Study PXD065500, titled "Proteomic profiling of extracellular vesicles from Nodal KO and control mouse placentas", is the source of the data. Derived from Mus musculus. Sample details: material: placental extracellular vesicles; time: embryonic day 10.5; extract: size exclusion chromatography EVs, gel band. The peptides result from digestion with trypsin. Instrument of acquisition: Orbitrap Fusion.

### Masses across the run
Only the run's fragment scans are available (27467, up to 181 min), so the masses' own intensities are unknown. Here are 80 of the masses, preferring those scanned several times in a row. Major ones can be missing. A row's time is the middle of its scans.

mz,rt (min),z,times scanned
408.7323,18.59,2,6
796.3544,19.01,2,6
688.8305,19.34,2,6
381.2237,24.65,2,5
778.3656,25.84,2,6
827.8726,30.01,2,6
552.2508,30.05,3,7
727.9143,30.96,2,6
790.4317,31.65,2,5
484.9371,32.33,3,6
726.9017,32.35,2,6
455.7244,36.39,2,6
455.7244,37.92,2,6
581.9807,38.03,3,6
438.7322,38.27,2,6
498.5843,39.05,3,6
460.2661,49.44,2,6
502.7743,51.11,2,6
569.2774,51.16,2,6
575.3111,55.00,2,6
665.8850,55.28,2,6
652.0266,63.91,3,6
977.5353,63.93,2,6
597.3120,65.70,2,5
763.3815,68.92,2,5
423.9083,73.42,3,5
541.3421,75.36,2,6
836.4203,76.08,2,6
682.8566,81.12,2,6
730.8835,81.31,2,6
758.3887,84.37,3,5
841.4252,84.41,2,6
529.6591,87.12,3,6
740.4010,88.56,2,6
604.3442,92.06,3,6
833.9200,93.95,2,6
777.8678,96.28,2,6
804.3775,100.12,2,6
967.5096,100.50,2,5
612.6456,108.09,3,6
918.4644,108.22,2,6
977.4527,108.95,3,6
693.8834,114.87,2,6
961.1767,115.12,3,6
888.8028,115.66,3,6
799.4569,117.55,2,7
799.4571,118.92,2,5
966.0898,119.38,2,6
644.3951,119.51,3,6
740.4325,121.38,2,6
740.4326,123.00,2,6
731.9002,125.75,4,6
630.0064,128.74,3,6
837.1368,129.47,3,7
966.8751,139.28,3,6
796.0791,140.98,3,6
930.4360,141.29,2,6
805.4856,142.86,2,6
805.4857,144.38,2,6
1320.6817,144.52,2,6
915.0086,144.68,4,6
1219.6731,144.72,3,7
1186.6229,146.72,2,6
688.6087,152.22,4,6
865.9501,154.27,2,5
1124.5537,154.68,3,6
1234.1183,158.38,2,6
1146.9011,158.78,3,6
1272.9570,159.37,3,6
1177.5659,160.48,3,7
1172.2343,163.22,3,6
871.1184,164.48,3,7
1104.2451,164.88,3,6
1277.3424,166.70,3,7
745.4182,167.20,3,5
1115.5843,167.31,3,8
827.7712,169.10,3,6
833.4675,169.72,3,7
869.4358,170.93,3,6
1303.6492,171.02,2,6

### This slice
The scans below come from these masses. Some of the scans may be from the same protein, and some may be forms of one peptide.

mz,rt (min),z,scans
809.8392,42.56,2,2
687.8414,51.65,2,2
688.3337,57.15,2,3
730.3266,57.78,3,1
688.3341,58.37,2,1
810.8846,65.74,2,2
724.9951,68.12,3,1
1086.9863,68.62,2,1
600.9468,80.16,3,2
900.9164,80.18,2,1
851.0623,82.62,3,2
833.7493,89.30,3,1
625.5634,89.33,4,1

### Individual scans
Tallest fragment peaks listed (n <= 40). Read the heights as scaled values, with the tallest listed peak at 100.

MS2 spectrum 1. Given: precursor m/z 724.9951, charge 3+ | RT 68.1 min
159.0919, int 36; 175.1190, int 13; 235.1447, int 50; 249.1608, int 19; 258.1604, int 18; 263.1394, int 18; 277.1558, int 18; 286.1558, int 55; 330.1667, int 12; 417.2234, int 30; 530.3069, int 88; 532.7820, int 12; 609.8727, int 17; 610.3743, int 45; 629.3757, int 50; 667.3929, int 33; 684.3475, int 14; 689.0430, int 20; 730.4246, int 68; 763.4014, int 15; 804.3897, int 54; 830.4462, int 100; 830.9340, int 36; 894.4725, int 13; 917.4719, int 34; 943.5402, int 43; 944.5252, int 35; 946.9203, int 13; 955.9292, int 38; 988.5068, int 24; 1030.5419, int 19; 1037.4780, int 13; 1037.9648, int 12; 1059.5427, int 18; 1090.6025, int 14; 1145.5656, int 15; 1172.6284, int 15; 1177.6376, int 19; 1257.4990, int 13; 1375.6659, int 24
Proposed peptide: VYC[+58.0055]DMKTEN[+0.9840]GGWTVIQNR
Chance of being right: 0.90
Next best: none found
Interpreted peaks: imm W (159.0919) | y1+ (175.1190) | a2+ (235.1447) | b2+ (263.1394) | y3+ (417.2234) | y4+ (530.3069) | y5+ (629.3757) | y6+ (730.4246) | y16-H2O++ (946.9203) | y16++ (955.9292) | y9+ (1030.5419) | y17++ (1037.4780) | y17++ isotope (1037.9648) | y10+ (1145.5656) | b11+ (1257.4990) | y12+ (1375.6659)

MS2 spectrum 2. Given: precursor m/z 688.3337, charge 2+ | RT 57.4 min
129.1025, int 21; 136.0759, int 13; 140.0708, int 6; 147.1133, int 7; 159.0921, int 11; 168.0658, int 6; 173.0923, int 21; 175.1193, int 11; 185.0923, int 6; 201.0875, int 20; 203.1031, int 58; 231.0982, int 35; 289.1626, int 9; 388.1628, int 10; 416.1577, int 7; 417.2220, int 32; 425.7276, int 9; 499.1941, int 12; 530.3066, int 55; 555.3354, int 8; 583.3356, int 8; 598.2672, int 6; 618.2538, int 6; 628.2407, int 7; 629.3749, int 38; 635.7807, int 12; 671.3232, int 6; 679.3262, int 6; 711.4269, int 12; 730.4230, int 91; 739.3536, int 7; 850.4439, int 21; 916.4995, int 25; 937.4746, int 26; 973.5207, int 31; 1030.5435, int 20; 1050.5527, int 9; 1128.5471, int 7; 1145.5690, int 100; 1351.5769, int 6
Proposed peptide: TEN(+0.98)GGWTVIQNR
Chance of being right: 0.30
Next best: anything else (prob. 0.70)
Interpreted peaks: imm W (159.0921) | y1+ (175.1193) | a2+ (203.1031) | b2+ (231.0982) | y2+ (289.1626) | internal N(+0.98)GGW (416.1577) | y3+ (417.2220) | y4+ (530.3066) | b6-H2O+ (628.2407) | y5+ (629.3749) | prec-H2O++ (679.3262) | y6+ (730.4230) | y7+ (916.4995) | y8+ (973.5207) | y9+ (1030.5435) | y10-NH3+ (1128.5471) | y10+ (1145.5690)

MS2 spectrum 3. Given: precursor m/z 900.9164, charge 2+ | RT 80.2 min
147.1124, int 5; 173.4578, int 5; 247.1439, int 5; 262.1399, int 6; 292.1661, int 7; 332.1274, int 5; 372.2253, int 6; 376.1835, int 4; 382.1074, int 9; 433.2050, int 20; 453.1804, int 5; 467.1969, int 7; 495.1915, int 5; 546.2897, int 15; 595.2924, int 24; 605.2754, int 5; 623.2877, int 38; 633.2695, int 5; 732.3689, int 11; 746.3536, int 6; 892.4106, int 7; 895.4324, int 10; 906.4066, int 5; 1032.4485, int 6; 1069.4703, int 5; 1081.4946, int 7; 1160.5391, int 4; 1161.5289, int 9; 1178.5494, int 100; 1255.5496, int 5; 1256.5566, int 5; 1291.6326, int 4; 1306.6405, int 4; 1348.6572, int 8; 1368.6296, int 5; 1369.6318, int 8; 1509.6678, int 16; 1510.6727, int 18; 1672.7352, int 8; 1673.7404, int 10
Proposed peptide: KYC[+58.0055]GLPGEYWLGNDK
Chance of being right: 0.90
Next best: none found
Interpreted peaks: y1+ (147.1124) | y2+ (262.1399) | b2+ (292.1661) | internal C[+58.0055]GL (332.1274) | y3+ (376.1835) | internal YC[+58.0055]G (382.1074) | y4+ (433.2050) | b3+ (453.1804) | internal YC[+58.0055]GL (495.1915) | y5+ (546.2897) | a5+ (595.2924) | b5-H2O+ (605.2754) | b5+ (623.2877) | internal PGEYW (633.2695) | y6+ (732.3689) | internal PGEYWL (746.3536) | prec-NH3++ (892.4106) | y7+ (895.4324) | b8+ (906.4066) | b9+ (1069.4703) | y9+ (1081.4946) | y10-H2O+ (1160.5391) | y10-NH3+ (1161.5289) | y10+ (1178.5494) | b10+ (1255.5496) | b10+ isotope (1256.5566) | y11+ (1291.6326) | y12+ (1348.6572) | b11+ (1368.6296) | b11+ isotope (1369.6318) | y13+ (1509.6678) | y13+ isotope (1510.6727) | y14+ (1672.7352) | y14+ isotope (1673.7404)

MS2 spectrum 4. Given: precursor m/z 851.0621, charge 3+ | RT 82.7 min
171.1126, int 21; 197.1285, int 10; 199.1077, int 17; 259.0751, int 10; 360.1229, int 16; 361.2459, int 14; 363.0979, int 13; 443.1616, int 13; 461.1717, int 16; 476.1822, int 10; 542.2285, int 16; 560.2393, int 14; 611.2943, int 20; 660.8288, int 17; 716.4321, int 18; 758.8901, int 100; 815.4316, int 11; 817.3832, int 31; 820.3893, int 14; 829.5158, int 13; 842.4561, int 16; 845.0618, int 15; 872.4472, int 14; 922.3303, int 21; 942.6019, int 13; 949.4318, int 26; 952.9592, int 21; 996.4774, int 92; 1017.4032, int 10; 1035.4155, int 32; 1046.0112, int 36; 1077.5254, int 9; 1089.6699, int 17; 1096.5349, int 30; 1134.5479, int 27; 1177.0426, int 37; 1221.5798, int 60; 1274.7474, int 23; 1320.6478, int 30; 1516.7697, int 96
Proposed peptide: TPC[+58.0055]TVSC[+58.0055]NIPVVSGKEC[+58.0055]EEIIR
Chance of being right: 0.90
Next best: none found
Interpreted peaks: a2+ (171.1126) | internal PV (197.1285) | b2+ (199.1077) | internal PC[+58.0055] (259.0751) | b3+ (360.1229) | internal SC[+58.0055]N (363.0979) | b4-H2O+ (443.1616) | b4+ (461.1717) | internal SC[+58.0055]NI (476.1822) | b5-H2O+ (542.2285) | b5+ (560.2393) | y10++ (611.2943) | y11++ (660.8288) | y13++ (758.8901) | y14++ (815.4316) | y21+++ (817.3832) | y6+ (820.3893) | prec-H2O+++ (845.0618) | y15++ (872.4472) | b8+ (922.3303) | y7+ (949.4318) | y16++ (952.9592) | y17++ (996.4774) | b9-H2O+ (1017.4032) | b9+ (1035.4155) | y18++ (1046.0112) | y8+ (1077.5254) | y19++ (1096.5349) | y9+ (1134.5479) | y20++ (1177.0426) | y10+ (1221.5798) | y11+ (1320.6478) | y13+ (1516.7697)

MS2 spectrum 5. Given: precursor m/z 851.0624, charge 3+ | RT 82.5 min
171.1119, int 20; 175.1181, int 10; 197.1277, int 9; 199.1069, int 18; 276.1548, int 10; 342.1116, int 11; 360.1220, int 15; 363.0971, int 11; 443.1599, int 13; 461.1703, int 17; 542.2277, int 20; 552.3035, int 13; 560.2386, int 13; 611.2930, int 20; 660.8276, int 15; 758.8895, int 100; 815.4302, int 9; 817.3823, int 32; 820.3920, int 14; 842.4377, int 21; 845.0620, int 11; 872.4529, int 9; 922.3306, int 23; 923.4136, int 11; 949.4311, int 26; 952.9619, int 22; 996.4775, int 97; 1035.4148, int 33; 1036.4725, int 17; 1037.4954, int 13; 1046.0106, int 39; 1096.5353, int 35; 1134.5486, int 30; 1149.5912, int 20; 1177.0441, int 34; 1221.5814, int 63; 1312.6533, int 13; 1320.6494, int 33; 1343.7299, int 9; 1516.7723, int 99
The same precursor as scan 4 and at about the same time. Recurring here: that scan's y14++, y15++, y16++, y17++, y18++, y19++, y20++ and y21+++.
Proposed peptide: TPC[+58.0055]TVSC[+58.0055]NIPVVSGKEC[+58.0055]EEIIR
Chance of being right: 0.90
Next best: none found
Interpreted peaks: a2+ (171.1119) | y1+ (175.1181) | internal PV (197.1277) | b2+ (199.1069) | b3-H2O+ (342.1116) | b3+ (360.1220) | internal SC[+58.0055]N (363.0971) | b4-H2O+ (443.1599) | b4+ (461.1703) | b5-H2O+ (542.2277) | b5+ (560.2386) | y10++ (611.2930) | y11++ (660.8276) | y13++ (758.8895) | y14++ (815.4302) | y21+++ (817.3823) | y6+ (820.3920) | prec-H2O+++ (845.0620) | y15++ (872.4529) | b8+ (922.3306) | y7+ (949.4311) | y16++ (952.9619) | y17++ (996.4775) | b9+ (1035.4148) | y18-NH3++ (1037.4954) | y18++ (1046.0106) | y19++ (1096.5353) | y9+ (1134.5486) | y20++ (1177.0441) | y10+ (1221.5814) | y11+ (1320.6494) | y13+ (1516.7723)

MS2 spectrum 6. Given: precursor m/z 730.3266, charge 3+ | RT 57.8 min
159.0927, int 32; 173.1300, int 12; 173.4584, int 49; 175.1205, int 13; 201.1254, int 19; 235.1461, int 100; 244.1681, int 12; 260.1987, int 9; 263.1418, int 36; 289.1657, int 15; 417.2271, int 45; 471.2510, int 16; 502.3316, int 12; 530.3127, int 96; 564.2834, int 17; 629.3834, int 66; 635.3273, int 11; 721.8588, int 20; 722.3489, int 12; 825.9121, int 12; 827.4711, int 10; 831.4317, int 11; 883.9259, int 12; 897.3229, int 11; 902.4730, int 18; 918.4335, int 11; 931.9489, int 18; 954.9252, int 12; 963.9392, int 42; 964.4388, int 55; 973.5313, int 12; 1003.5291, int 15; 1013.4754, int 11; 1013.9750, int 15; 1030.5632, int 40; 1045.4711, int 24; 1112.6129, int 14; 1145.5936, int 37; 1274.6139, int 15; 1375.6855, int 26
Against scan 1, this peptide measures about 15.99 Da heavier. The peaks in common include that scan's b2+, y1+, y3+, y4+, y5+, y9+ and y12+. Moved by the same mass, divided by the ion's charge: scan 1's y16++ to 963.9392, y17++ to 1045.4711.
Proposed peptide: VYC[+58.0055]DM[+15.9949]KTEN[+0.9840]GGWTVIQNR
Chance of being right: 0.90
Next best: none found
Interpreted peaks: imm W (159.0927) | internal TV-CO (173.1300) | y1+ (175.1205) | internal TV (201.1254) | a2+ (235.1461) | b2+ (263.1418) | y2+ (289.1657) | y3+ (417.2271) | y4+ (530.3127) | y10-H2O++ (564.2834) | y5+ (629.3834) | y14++ (825.9121) | y16-H2O++ (954.9252) | y16++ (963.9392) | y16++ isotope (964.4388) | y8+ (973.5313) | y17-CH4SO++ (1013.4754) | y17-CH4SO++ isotope (1013.9750) | y9+ (1030.5632) | y17++ (1045.4711) | y10+ (1145.5936) | y11+ (1274.6139) | y12+ (1375.6855)

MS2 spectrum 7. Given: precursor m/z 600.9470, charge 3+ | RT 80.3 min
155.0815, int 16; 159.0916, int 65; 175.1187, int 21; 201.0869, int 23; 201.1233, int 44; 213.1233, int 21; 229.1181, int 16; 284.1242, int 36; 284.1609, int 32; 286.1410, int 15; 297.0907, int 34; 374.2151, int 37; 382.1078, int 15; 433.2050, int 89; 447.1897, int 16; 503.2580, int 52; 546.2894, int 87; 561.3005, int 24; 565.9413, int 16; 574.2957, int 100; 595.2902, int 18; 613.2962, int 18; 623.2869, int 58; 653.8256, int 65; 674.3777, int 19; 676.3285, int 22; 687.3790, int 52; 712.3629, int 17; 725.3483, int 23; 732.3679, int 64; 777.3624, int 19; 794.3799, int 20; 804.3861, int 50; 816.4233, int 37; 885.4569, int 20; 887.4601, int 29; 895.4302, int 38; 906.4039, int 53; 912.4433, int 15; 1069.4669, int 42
Same neutral mass as scan 3, in a different charge state and at about the same time. Recurring here: scan 3's b5+, b8+, b9+, y4+, y5+, y6+ and y7+.
Proposed peptide: KYC[+58.0055]GLPGEYWLGNDK
Chance of being right: 0.90
Next best: none found
Interpreted peaks: imm W (159.0916) | internal PGE (284.1242) | internal YC[+58.0055]G (382.1078) | y4+ (433.2050) | internal PGEY (447.1897) | y5+ (546.2894) | a5+ (595.2902) | b5+ (623.2869) | y6+ (732.3679) | b7+ (777.3624) | y7+ (895.4302) | b8+ (906.4039) | b9+ (1069.4669)
Further peaks fit a co-eluting peptide: DLGAQGAVAEAELAEAQR, charge 3, m/z 600.30; its peaks: y1+ (175.1187) | b2+ (229.1181) | b3+ (286.1410) | y3+ (374.2151) | y4+ (503.2580) | y5+ (574.2957) | b7+ (613.2962) | y6+ (687.3790) | b8+ (712.3629) | y7+ (816.4233) | y8+ (887.4601) | b10+ (912.4433)

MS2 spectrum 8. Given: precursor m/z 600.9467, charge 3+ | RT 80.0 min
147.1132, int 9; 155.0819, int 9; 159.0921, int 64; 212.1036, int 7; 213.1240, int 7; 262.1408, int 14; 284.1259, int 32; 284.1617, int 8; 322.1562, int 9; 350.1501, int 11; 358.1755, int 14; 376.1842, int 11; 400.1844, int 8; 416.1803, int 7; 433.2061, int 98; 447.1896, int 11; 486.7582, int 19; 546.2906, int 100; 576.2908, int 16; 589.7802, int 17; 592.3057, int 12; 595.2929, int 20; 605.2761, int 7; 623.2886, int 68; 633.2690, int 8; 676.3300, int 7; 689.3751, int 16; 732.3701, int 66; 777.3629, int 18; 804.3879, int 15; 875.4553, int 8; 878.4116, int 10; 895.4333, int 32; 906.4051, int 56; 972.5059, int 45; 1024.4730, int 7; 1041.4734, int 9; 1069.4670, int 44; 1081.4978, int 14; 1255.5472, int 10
Same neutral mass as scan 3, at another charge and at about the same time. The peaks in common include scan 3's y1+, y2+, y3+, y4+, y5+, y6+, y7+ and y9+.
Proposed peptide: KYC[+58.0055]GLPGEYWLGNDK
Chance of being right: 0.90
Next best: none found
Interpreted peaks: y1+ (147.1132) | internal PG (155.0819) | imm W (159.0921) | y2+ (262.1408) | internal PGE (284.1259) | internal YW-CO (322.1562) | internal YW (350.1501) | y3-H2O+ (358.1755) | y3+ (376.1842) | internal LGND (400.1844) | y4-NH3+ (416.1803) | y4+ (433.2061) | internal PGEY (447.1896) | y5+ (546.2906) | y10++ (589.7802) | a5+ (595.2929) | b5-H2O+ (605.2761) | b5+ (623.2886) | internal PGEYW (633.2690) | y6+ (732.3701) | b7+ (777.3629) | y7-NH3+ (878.4116) | y7+ (895.4333) | b8+ (906.4051) | y8+ (1024.4730) | a9+ (1041.4734) | b9+ (1069.4670) | y9+ (1081.4978) | b10+ (1255.5472)

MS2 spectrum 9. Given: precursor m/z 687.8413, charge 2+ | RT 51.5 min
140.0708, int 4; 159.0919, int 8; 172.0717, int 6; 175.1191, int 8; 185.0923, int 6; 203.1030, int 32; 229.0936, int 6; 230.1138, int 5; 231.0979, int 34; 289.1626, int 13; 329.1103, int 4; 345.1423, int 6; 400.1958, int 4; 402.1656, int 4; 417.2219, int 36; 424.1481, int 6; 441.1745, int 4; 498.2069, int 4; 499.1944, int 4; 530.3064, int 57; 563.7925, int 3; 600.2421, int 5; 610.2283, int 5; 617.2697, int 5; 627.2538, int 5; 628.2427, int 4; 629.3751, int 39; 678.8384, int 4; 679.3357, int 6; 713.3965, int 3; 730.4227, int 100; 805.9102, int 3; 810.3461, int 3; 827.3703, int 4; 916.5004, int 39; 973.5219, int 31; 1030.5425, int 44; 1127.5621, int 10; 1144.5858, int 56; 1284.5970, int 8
Against scan 1, the neutral mass is about 798.30 Da lighter. Recurring here: scan 1's y1+, y3+, y4+, y5+, y6+ and y9+.
Proposed peptide: TENGGWTVIQNR
Chance of being right: 0.99
Next best: none found
Interpreted peaks: imm W (159.0919) | internal NG (172.0717) | y1+ (175.1191) | a2+ (203.1030) | internal NGG (229.0936) | b2+ (231.0979) | y2+ (289.1626) | b3+ (345.1423) | y3-NH3+ (400.1958) | b4+ (402.1656) | y3+ (417.2219) | b5-H2O+ (441.1745) | y4+ (530.3064) | y10-H2O++ (563.7925) | b6-H2O+ (627.2538) | b6-NH3+ (628.2427) | y5+ (629.3751) | prec-H2O++ (678.8384) | prec-NH3++ (679.3357) | y6-NH3+ (713.3965) | y6+ (730.4227) | b8-H2O+ (827.3703) | y7+ (916.5004) | y8+ (973.5219) | y9+ (1030.5425) | y10-NH3+ (1127.5621) | y10+ (1144.5858)

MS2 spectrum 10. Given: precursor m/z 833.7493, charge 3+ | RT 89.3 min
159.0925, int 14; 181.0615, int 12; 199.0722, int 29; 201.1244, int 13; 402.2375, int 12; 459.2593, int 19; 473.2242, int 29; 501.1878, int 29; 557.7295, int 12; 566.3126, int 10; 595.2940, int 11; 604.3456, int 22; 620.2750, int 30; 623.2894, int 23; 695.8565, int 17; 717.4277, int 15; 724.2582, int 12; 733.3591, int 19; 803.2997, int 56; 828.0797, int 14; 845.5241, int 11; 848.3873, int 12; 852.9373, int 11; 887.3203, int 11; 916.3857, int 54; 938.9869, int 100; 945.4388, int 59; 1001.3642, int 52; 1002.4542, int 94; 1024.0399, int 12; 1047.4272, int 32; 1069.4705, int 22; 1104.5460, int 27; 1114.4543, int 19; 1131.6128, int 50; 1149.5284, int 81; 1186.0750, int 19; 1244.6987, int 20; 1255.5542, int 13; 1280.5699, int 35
Relative to scan 7, the neutral mass is about 698.41 Da heavier. The peaks in common include that scan's b5+ and b9+. Shifted by that mass: that scan's y4+ to 1131.6128 (y10+ here), y5+ to 1244.6987 (y11+ here).
Proposed peptide: KYC[+58.0055]GLPGEYWLGNDKISQLTR
Chance of being right: 0.90
Next best: none found
Interpreted peaks: imm W (159.0925) | y10++ (566.3126) | a5+ (595.2940) | y5+ (604.3456) | b5+ (623.2894) | y6+ (717.4277) | prec-NH3+++ (828.0797) | y7+ (845.5241) | y14-H2O++ (852.9373) | y16++ (938.9869) | y18++ (1024.0399) | b9+ (1069.4705) | y19++ (1104.5460) | y10+ (1131.6128) | y20++ (1186.0750) | y11+ (1244.6987) | b10+ (1255.5542)

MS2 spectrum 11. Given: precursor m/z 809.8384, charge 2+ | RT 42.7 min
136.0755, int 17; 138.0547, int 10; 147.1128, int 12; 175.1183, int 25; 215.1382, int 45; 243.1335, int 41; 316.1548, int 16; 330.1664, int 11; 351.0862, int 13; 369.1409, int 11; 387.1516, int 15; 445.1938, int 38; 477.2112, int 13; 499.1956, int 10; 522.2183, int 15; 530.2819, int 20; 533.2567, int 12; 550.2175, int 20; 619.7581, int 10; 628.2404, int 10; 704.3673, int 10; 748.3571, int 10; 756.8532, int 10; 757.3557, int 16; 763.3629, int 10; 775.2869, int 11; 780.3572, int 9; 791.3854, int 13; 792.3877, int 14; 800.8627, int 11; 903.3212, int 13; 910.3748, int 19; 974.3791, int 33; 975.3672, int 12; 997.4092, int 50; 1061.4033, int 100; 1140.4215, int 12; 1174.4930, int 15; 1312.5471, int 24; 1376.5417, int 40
Proposed peptide: LESDISAQM[+15.9949]EYC[+58.0055]R
Chance of being right: 0.90
Next best: none found
Interpreted peaks: imm Y (136.0755) | y1+ (175.1183) | a2+ (215.1382) | b2+ (243.1335) | internal SDI (316.1548) | b3+ (330.1664) | b4+ (445.1938) | y3+ (499.1956) | y4+ (628.2404) | y5+ (775.2869) | y6+ (903.3212) | y7-CH4SO+ (910.3748) | y7+ (974.3791) | y7+ isotope (975.3672) | y8-CH4SO+ (997.4092) | y8+ (1061.4033) | y9+ (1174.4930) | y11-CH4SO+ (1312.5471) | y11+ (1376.5417)

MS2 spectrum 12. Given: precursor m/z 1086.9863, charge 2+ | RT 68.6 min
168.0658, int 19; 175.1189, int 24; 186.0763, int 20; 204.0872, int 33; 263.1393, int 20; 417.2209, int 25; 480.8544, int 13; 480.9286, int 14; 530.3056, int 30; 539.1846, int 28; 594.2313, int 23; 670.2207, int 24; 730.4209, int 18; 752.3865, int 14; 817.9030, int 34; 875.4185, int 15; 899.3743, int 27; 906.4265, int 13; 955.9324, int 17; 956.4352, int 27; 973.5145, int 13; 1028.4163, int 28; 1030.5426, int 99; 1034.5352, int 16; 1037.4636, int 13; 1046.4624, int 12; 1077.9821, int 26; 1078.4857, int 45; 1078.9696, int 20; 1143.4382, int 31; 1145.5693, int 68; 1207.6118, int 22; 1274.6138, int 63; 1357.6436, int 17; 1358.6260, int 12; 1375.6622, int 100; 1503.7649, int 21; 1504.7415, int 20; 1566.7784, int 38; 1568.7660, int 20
Same neutral mass as scan 1, at another charge. Recurring here: that scan's y3+, y4+, y6+, y9+, y10+, y12+, y16++ and y17++.
Proposed peptide: VYC[+58.0055]DMKTEN[+0.9840]GGWTVIQNR
Chance of being right: 0.90
Next best: none found
Interpreted peaks: y1+ (175.1189) | b2+ (263.1393) | y3+ (417.2209) | y4+ (530.3056) | b4+ (539.1846) | b5+ (670.2207) | y6+ (730.4209) | y13++ (752.3865) | y14++ (817.9030) | y15++ (875.4185) | b7+ (899.3743) | y16++ (955.9324) | y16++ isotope (956.4352) | y8+ (973.5145) | b8+ (1028.4163) | y9+ (1030.5426) | y17++ (1037.4636) | prec-H2O++ (1077.9821) | prec-NH3++ (1078.4857) | prec-NH3++ isotope (1078.9696) | b9+ (1143.4382) | y10+ (1145.5693) | y11+ (1274.6138) | y12-H2O+ (1357.6436) | y12-NH3+ (1358.6260) | y12+ (1375.6622) | y13+ (1503.7649)

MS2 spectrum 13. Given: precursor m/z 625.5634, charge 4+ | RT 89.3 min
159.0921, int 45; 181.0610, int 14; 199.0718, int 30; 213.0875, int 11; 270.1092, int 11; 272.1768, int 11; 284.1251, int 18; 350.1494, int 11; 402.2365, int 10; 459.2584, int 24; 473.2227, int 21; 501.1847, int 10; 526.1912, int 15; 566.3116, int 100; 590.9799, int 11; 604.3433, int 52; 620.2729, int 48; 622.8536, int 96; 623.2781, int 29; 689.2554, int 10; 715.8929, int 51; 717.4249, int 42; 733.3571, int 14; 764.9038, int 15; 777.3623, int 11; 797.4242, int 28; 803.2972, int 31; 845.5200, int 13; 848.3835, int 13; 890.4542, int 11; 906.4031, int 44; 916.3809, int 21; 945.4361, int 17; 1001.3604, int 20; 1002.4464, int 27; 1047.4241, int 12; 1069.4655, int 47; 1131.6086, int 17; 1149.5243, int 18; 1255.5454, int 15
Same neutral mass as scan 10, in a different charge state and at about the same time. Shared peaks include scan 10's b9+, b10+, y5+, y6+, y7+, y10+ and y10++.
Proposed peptide: KYC[+58.0055]GLPGEYWLGNDKISQLTR
Chance of being right: 0.90
Next best: none found
Interpreted peaks: imm W (159.0921) | internal PGE (284.1251) | internal YW (350.1494) | y10++ (566.3116) | y5+ (604.3433) | y11++ (622.8536) | y12++ (715.8929) | y6+ (717.4249) | b7+ (777.3623) | y13++ (797.4242) | y7+ (845.5200) | y15++ (890.4542) | b8+ (906.4031) | b9+ (1069.4655) | y10+ (1131.6086) | b10+ (1255.5454)

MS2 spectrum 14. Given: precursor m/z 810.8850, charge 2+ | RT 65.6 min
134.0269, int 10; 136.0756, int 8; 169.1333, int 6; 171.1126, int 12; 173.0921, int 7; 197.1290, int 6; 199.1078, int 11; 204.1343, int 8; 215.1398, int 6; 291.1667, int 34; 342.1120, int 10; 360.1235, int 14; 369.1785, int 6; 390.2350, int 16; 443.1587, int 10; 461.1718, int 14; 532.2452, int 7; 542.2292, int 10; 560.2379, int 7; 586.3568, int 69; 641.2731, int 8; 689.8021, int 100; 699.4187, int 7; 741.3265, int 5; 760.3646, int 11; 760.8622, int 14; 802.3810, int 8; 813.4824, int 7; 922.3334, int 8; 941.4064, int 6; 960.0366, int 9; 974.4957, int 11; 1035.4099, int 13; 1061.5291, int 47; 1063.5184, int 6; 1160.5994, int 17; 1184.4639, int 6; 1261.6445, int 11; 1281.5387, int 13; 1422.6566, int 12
Relative to scan 4, the neutral mass is about 930.41 Da lighter. Shared peaks include scan 4's b2+, b3+, b4+, b5+, b8+ and b9+. Shifted by that mass: scan 4's y9+ to 204.1343 (y2+ here), y10+ to 291.1667 (y3+ here), y11+ to 390.2350 (y4+ here), y13+ to 586.3568 (y6+ here).
Proposed peptide: TPC[+58.0055]TVSC[+58.0055]NIPVVSGK
Chance of being right: 0.90
Next best: none found
Interpreted peaks: internal PV-CO (169.1333) | a2+ (171.1126) | internal PV (197.1290) | b2+ (199.1078) | y2+ (204.1343) | y3+ (291.1667) | b3-H2O+ (342.1120) | b3+ (360.1235) | y4+ (390.2350) | b4-H2O+ (443.1587) | b4+ (461.1718) | a5+ (532.2452) | b5-H2O+ (542.2292) | b5+ (560.2379) | y6+ (586.3568) | y14++ (760.3646) | y14++ isotope (760.8622) | y8+ (813.4824) | b8+ (922.3334) | y9+ (974.4957) | b9+ (1035.4099) | y10+ (1061.5291) | y11+ (1160.5994) | y12+ (1261.6445) | y13+ (1422.6566)

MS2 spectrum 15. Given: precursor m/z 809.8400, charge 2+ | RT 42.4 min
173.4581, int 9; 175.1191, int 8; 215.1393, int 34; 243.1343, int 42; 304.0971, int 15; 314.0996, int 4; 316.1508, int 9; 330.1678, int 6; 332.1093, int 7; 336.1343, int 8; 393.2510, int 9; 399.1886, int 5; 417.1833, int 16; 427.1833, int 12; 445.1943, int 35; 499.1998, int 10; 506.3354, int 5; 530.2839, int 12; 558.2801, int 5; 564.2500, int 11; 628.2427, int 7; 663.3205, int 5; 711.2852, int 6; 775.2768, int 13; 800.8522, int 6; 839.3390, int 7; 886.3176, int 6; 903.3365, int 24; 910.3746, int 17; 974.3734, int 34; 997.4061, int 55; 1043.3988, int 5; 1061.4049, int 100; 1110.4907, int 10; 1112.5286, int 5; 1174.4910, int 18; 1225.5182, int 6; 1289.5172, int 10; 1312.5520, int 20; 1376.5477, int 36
Same precursor as scan 11 and at about the same time. Shared peaks include scan 11's y3+, y4+, y5+, y6+, y7+, y8+, y9+ and y11+.
Proposed peptide: LESDISAQM[+15.9949]EYC[+58.0055]R
Chance of being right: 0.90
Next best: none found
Interpreted peaks: y1+ (175.1191) | a2+ (215.1393) | b2+ (243.1343) | internal ESD-H2O (314.0996) | internal SDI (316.1508) | b3+ (330.1678) | internal ESD (332.1093) | y2+ (336.1343) | b4-H2O+ (427.1833) | b4+ (445.1943) | y3+ (499.1998) | a5+ (530.2839) | b5+ (558.2801) | y4+ (628.2427) | y5-CH4SO+ (711.2852) | y5+ (775.2768) | y6-CH4SO+ (839.3390) | y6-NH3+ (886.3176) | y6+ (903.3365) | y7-CH4SO+ (910.3746) | y7+ (974.3734) | y8-CH4SO+ (997.4061) | y8-H2O+ (1043.3988) | y8+ (1061.4049) | y9-CH4SO+ (1110.4907) | y9+ (1174.4910) | y10-CH4SO+ (1225.5182) | y10+ (1289.5172) | y11-CH4SO+ (1312.5520) | y11+ (1376.5477)

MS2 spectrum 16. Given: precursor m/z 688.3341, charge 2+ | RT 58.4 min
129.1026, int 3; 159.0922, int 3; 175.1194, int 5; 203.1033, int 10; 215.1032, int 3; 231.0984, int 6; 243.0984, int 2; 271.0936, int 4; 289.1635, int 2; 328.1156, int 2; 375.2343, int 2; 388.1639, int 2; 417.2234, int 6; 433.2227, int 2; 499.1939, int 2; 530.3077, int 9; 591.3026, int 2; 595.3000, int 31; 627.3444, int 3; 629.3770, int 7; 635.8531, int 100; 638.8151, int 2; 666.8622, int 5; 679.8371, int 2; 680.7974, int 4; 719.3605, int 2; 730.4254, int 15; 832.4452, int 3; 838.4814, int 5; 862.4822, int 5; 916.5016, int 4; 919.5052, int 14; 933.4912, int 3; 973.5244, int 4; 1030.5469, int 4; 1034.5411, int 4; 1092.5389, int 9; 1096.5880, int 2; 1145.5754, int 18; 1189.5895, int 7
Proposed peptide: TEN(+0.98)GGWTVIQNR
Chance of being right: 0.40
Next best: anything else (prob. 0.60)
Interpreted peaks: imm W (159.0922) | y1+ (175.1194) | a2+ (203.1033) | b2+ (231.0984) | y2+ (289.1635) | b3-H2O+ (328.1156) | y3+ (417.2234) | y4+ (530.3077) | y5+ (629.3770) | y6+ (730.4254) | y7+ (916.5016) | y8+ (973.5244) | y9+ (1030.5469) | y10+ (1145.5754)

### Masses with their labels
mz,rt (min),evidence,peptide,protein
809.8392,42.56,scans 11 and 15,LESDISAQM[+15.9949]EYC[+58.0055]R,Fgb
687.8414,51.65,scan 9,TENGGWTVIQNR,Fgb
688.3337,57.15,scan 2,TEN(+0.98)GGWTVIQNR (only a guess),"Fgb, if the peptide is right"
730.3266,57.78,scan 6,VYC[+58.0055]DM[+15.9949]KTEN[+0.9840]GGWTVIQNR,Fgb
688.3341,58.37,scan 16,TEN(+0.98)GGWTVIQNR (only a guess),"Fgb, if the peptide is right"
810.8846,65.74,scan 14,TPC[+58.0055]TVSC[+58.0055]NIPVVSGK,Fgb
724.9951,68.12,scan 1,VYC[+58.0055]DMKTEN[+0.9840]GGWTVIQNR,Fgb
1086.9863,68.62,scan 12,VYC[+58.0055]DMKTEN[+0.9840]GGWTVIQNR,Fgb
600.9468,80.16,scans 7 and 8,KYC[+58.0055]GLPGEYWLGNDK,Fgb
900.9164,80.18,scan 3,KYC[+58.0055]GLPGEYWLGNDK,Fgb
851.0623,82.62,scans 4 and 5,TPC[+58.0055]TVSC[+58.0055]NIPVVSGKEC[+58.0055]EEIIR,Fgb
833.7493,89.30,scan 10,KYC[+58.0055]GLPGEYWLGNDKISQLTR,Fgb
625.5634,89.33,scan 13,KYC[+58.0055]GLPGEYWLGNDKISQLTR,Fgb

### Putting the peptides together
- Scans 1, 3, 4, 5, 6, 7, 8, 9, 10, 11, 12, 13, 14 and 15: 7 peptides of Fibrinogen beta chain (Fgb, Q8K0E8). These scans cover residues 202-236, 258-275 and 304-324 of its 481 residues. Scans 2 and 16 may belong here too.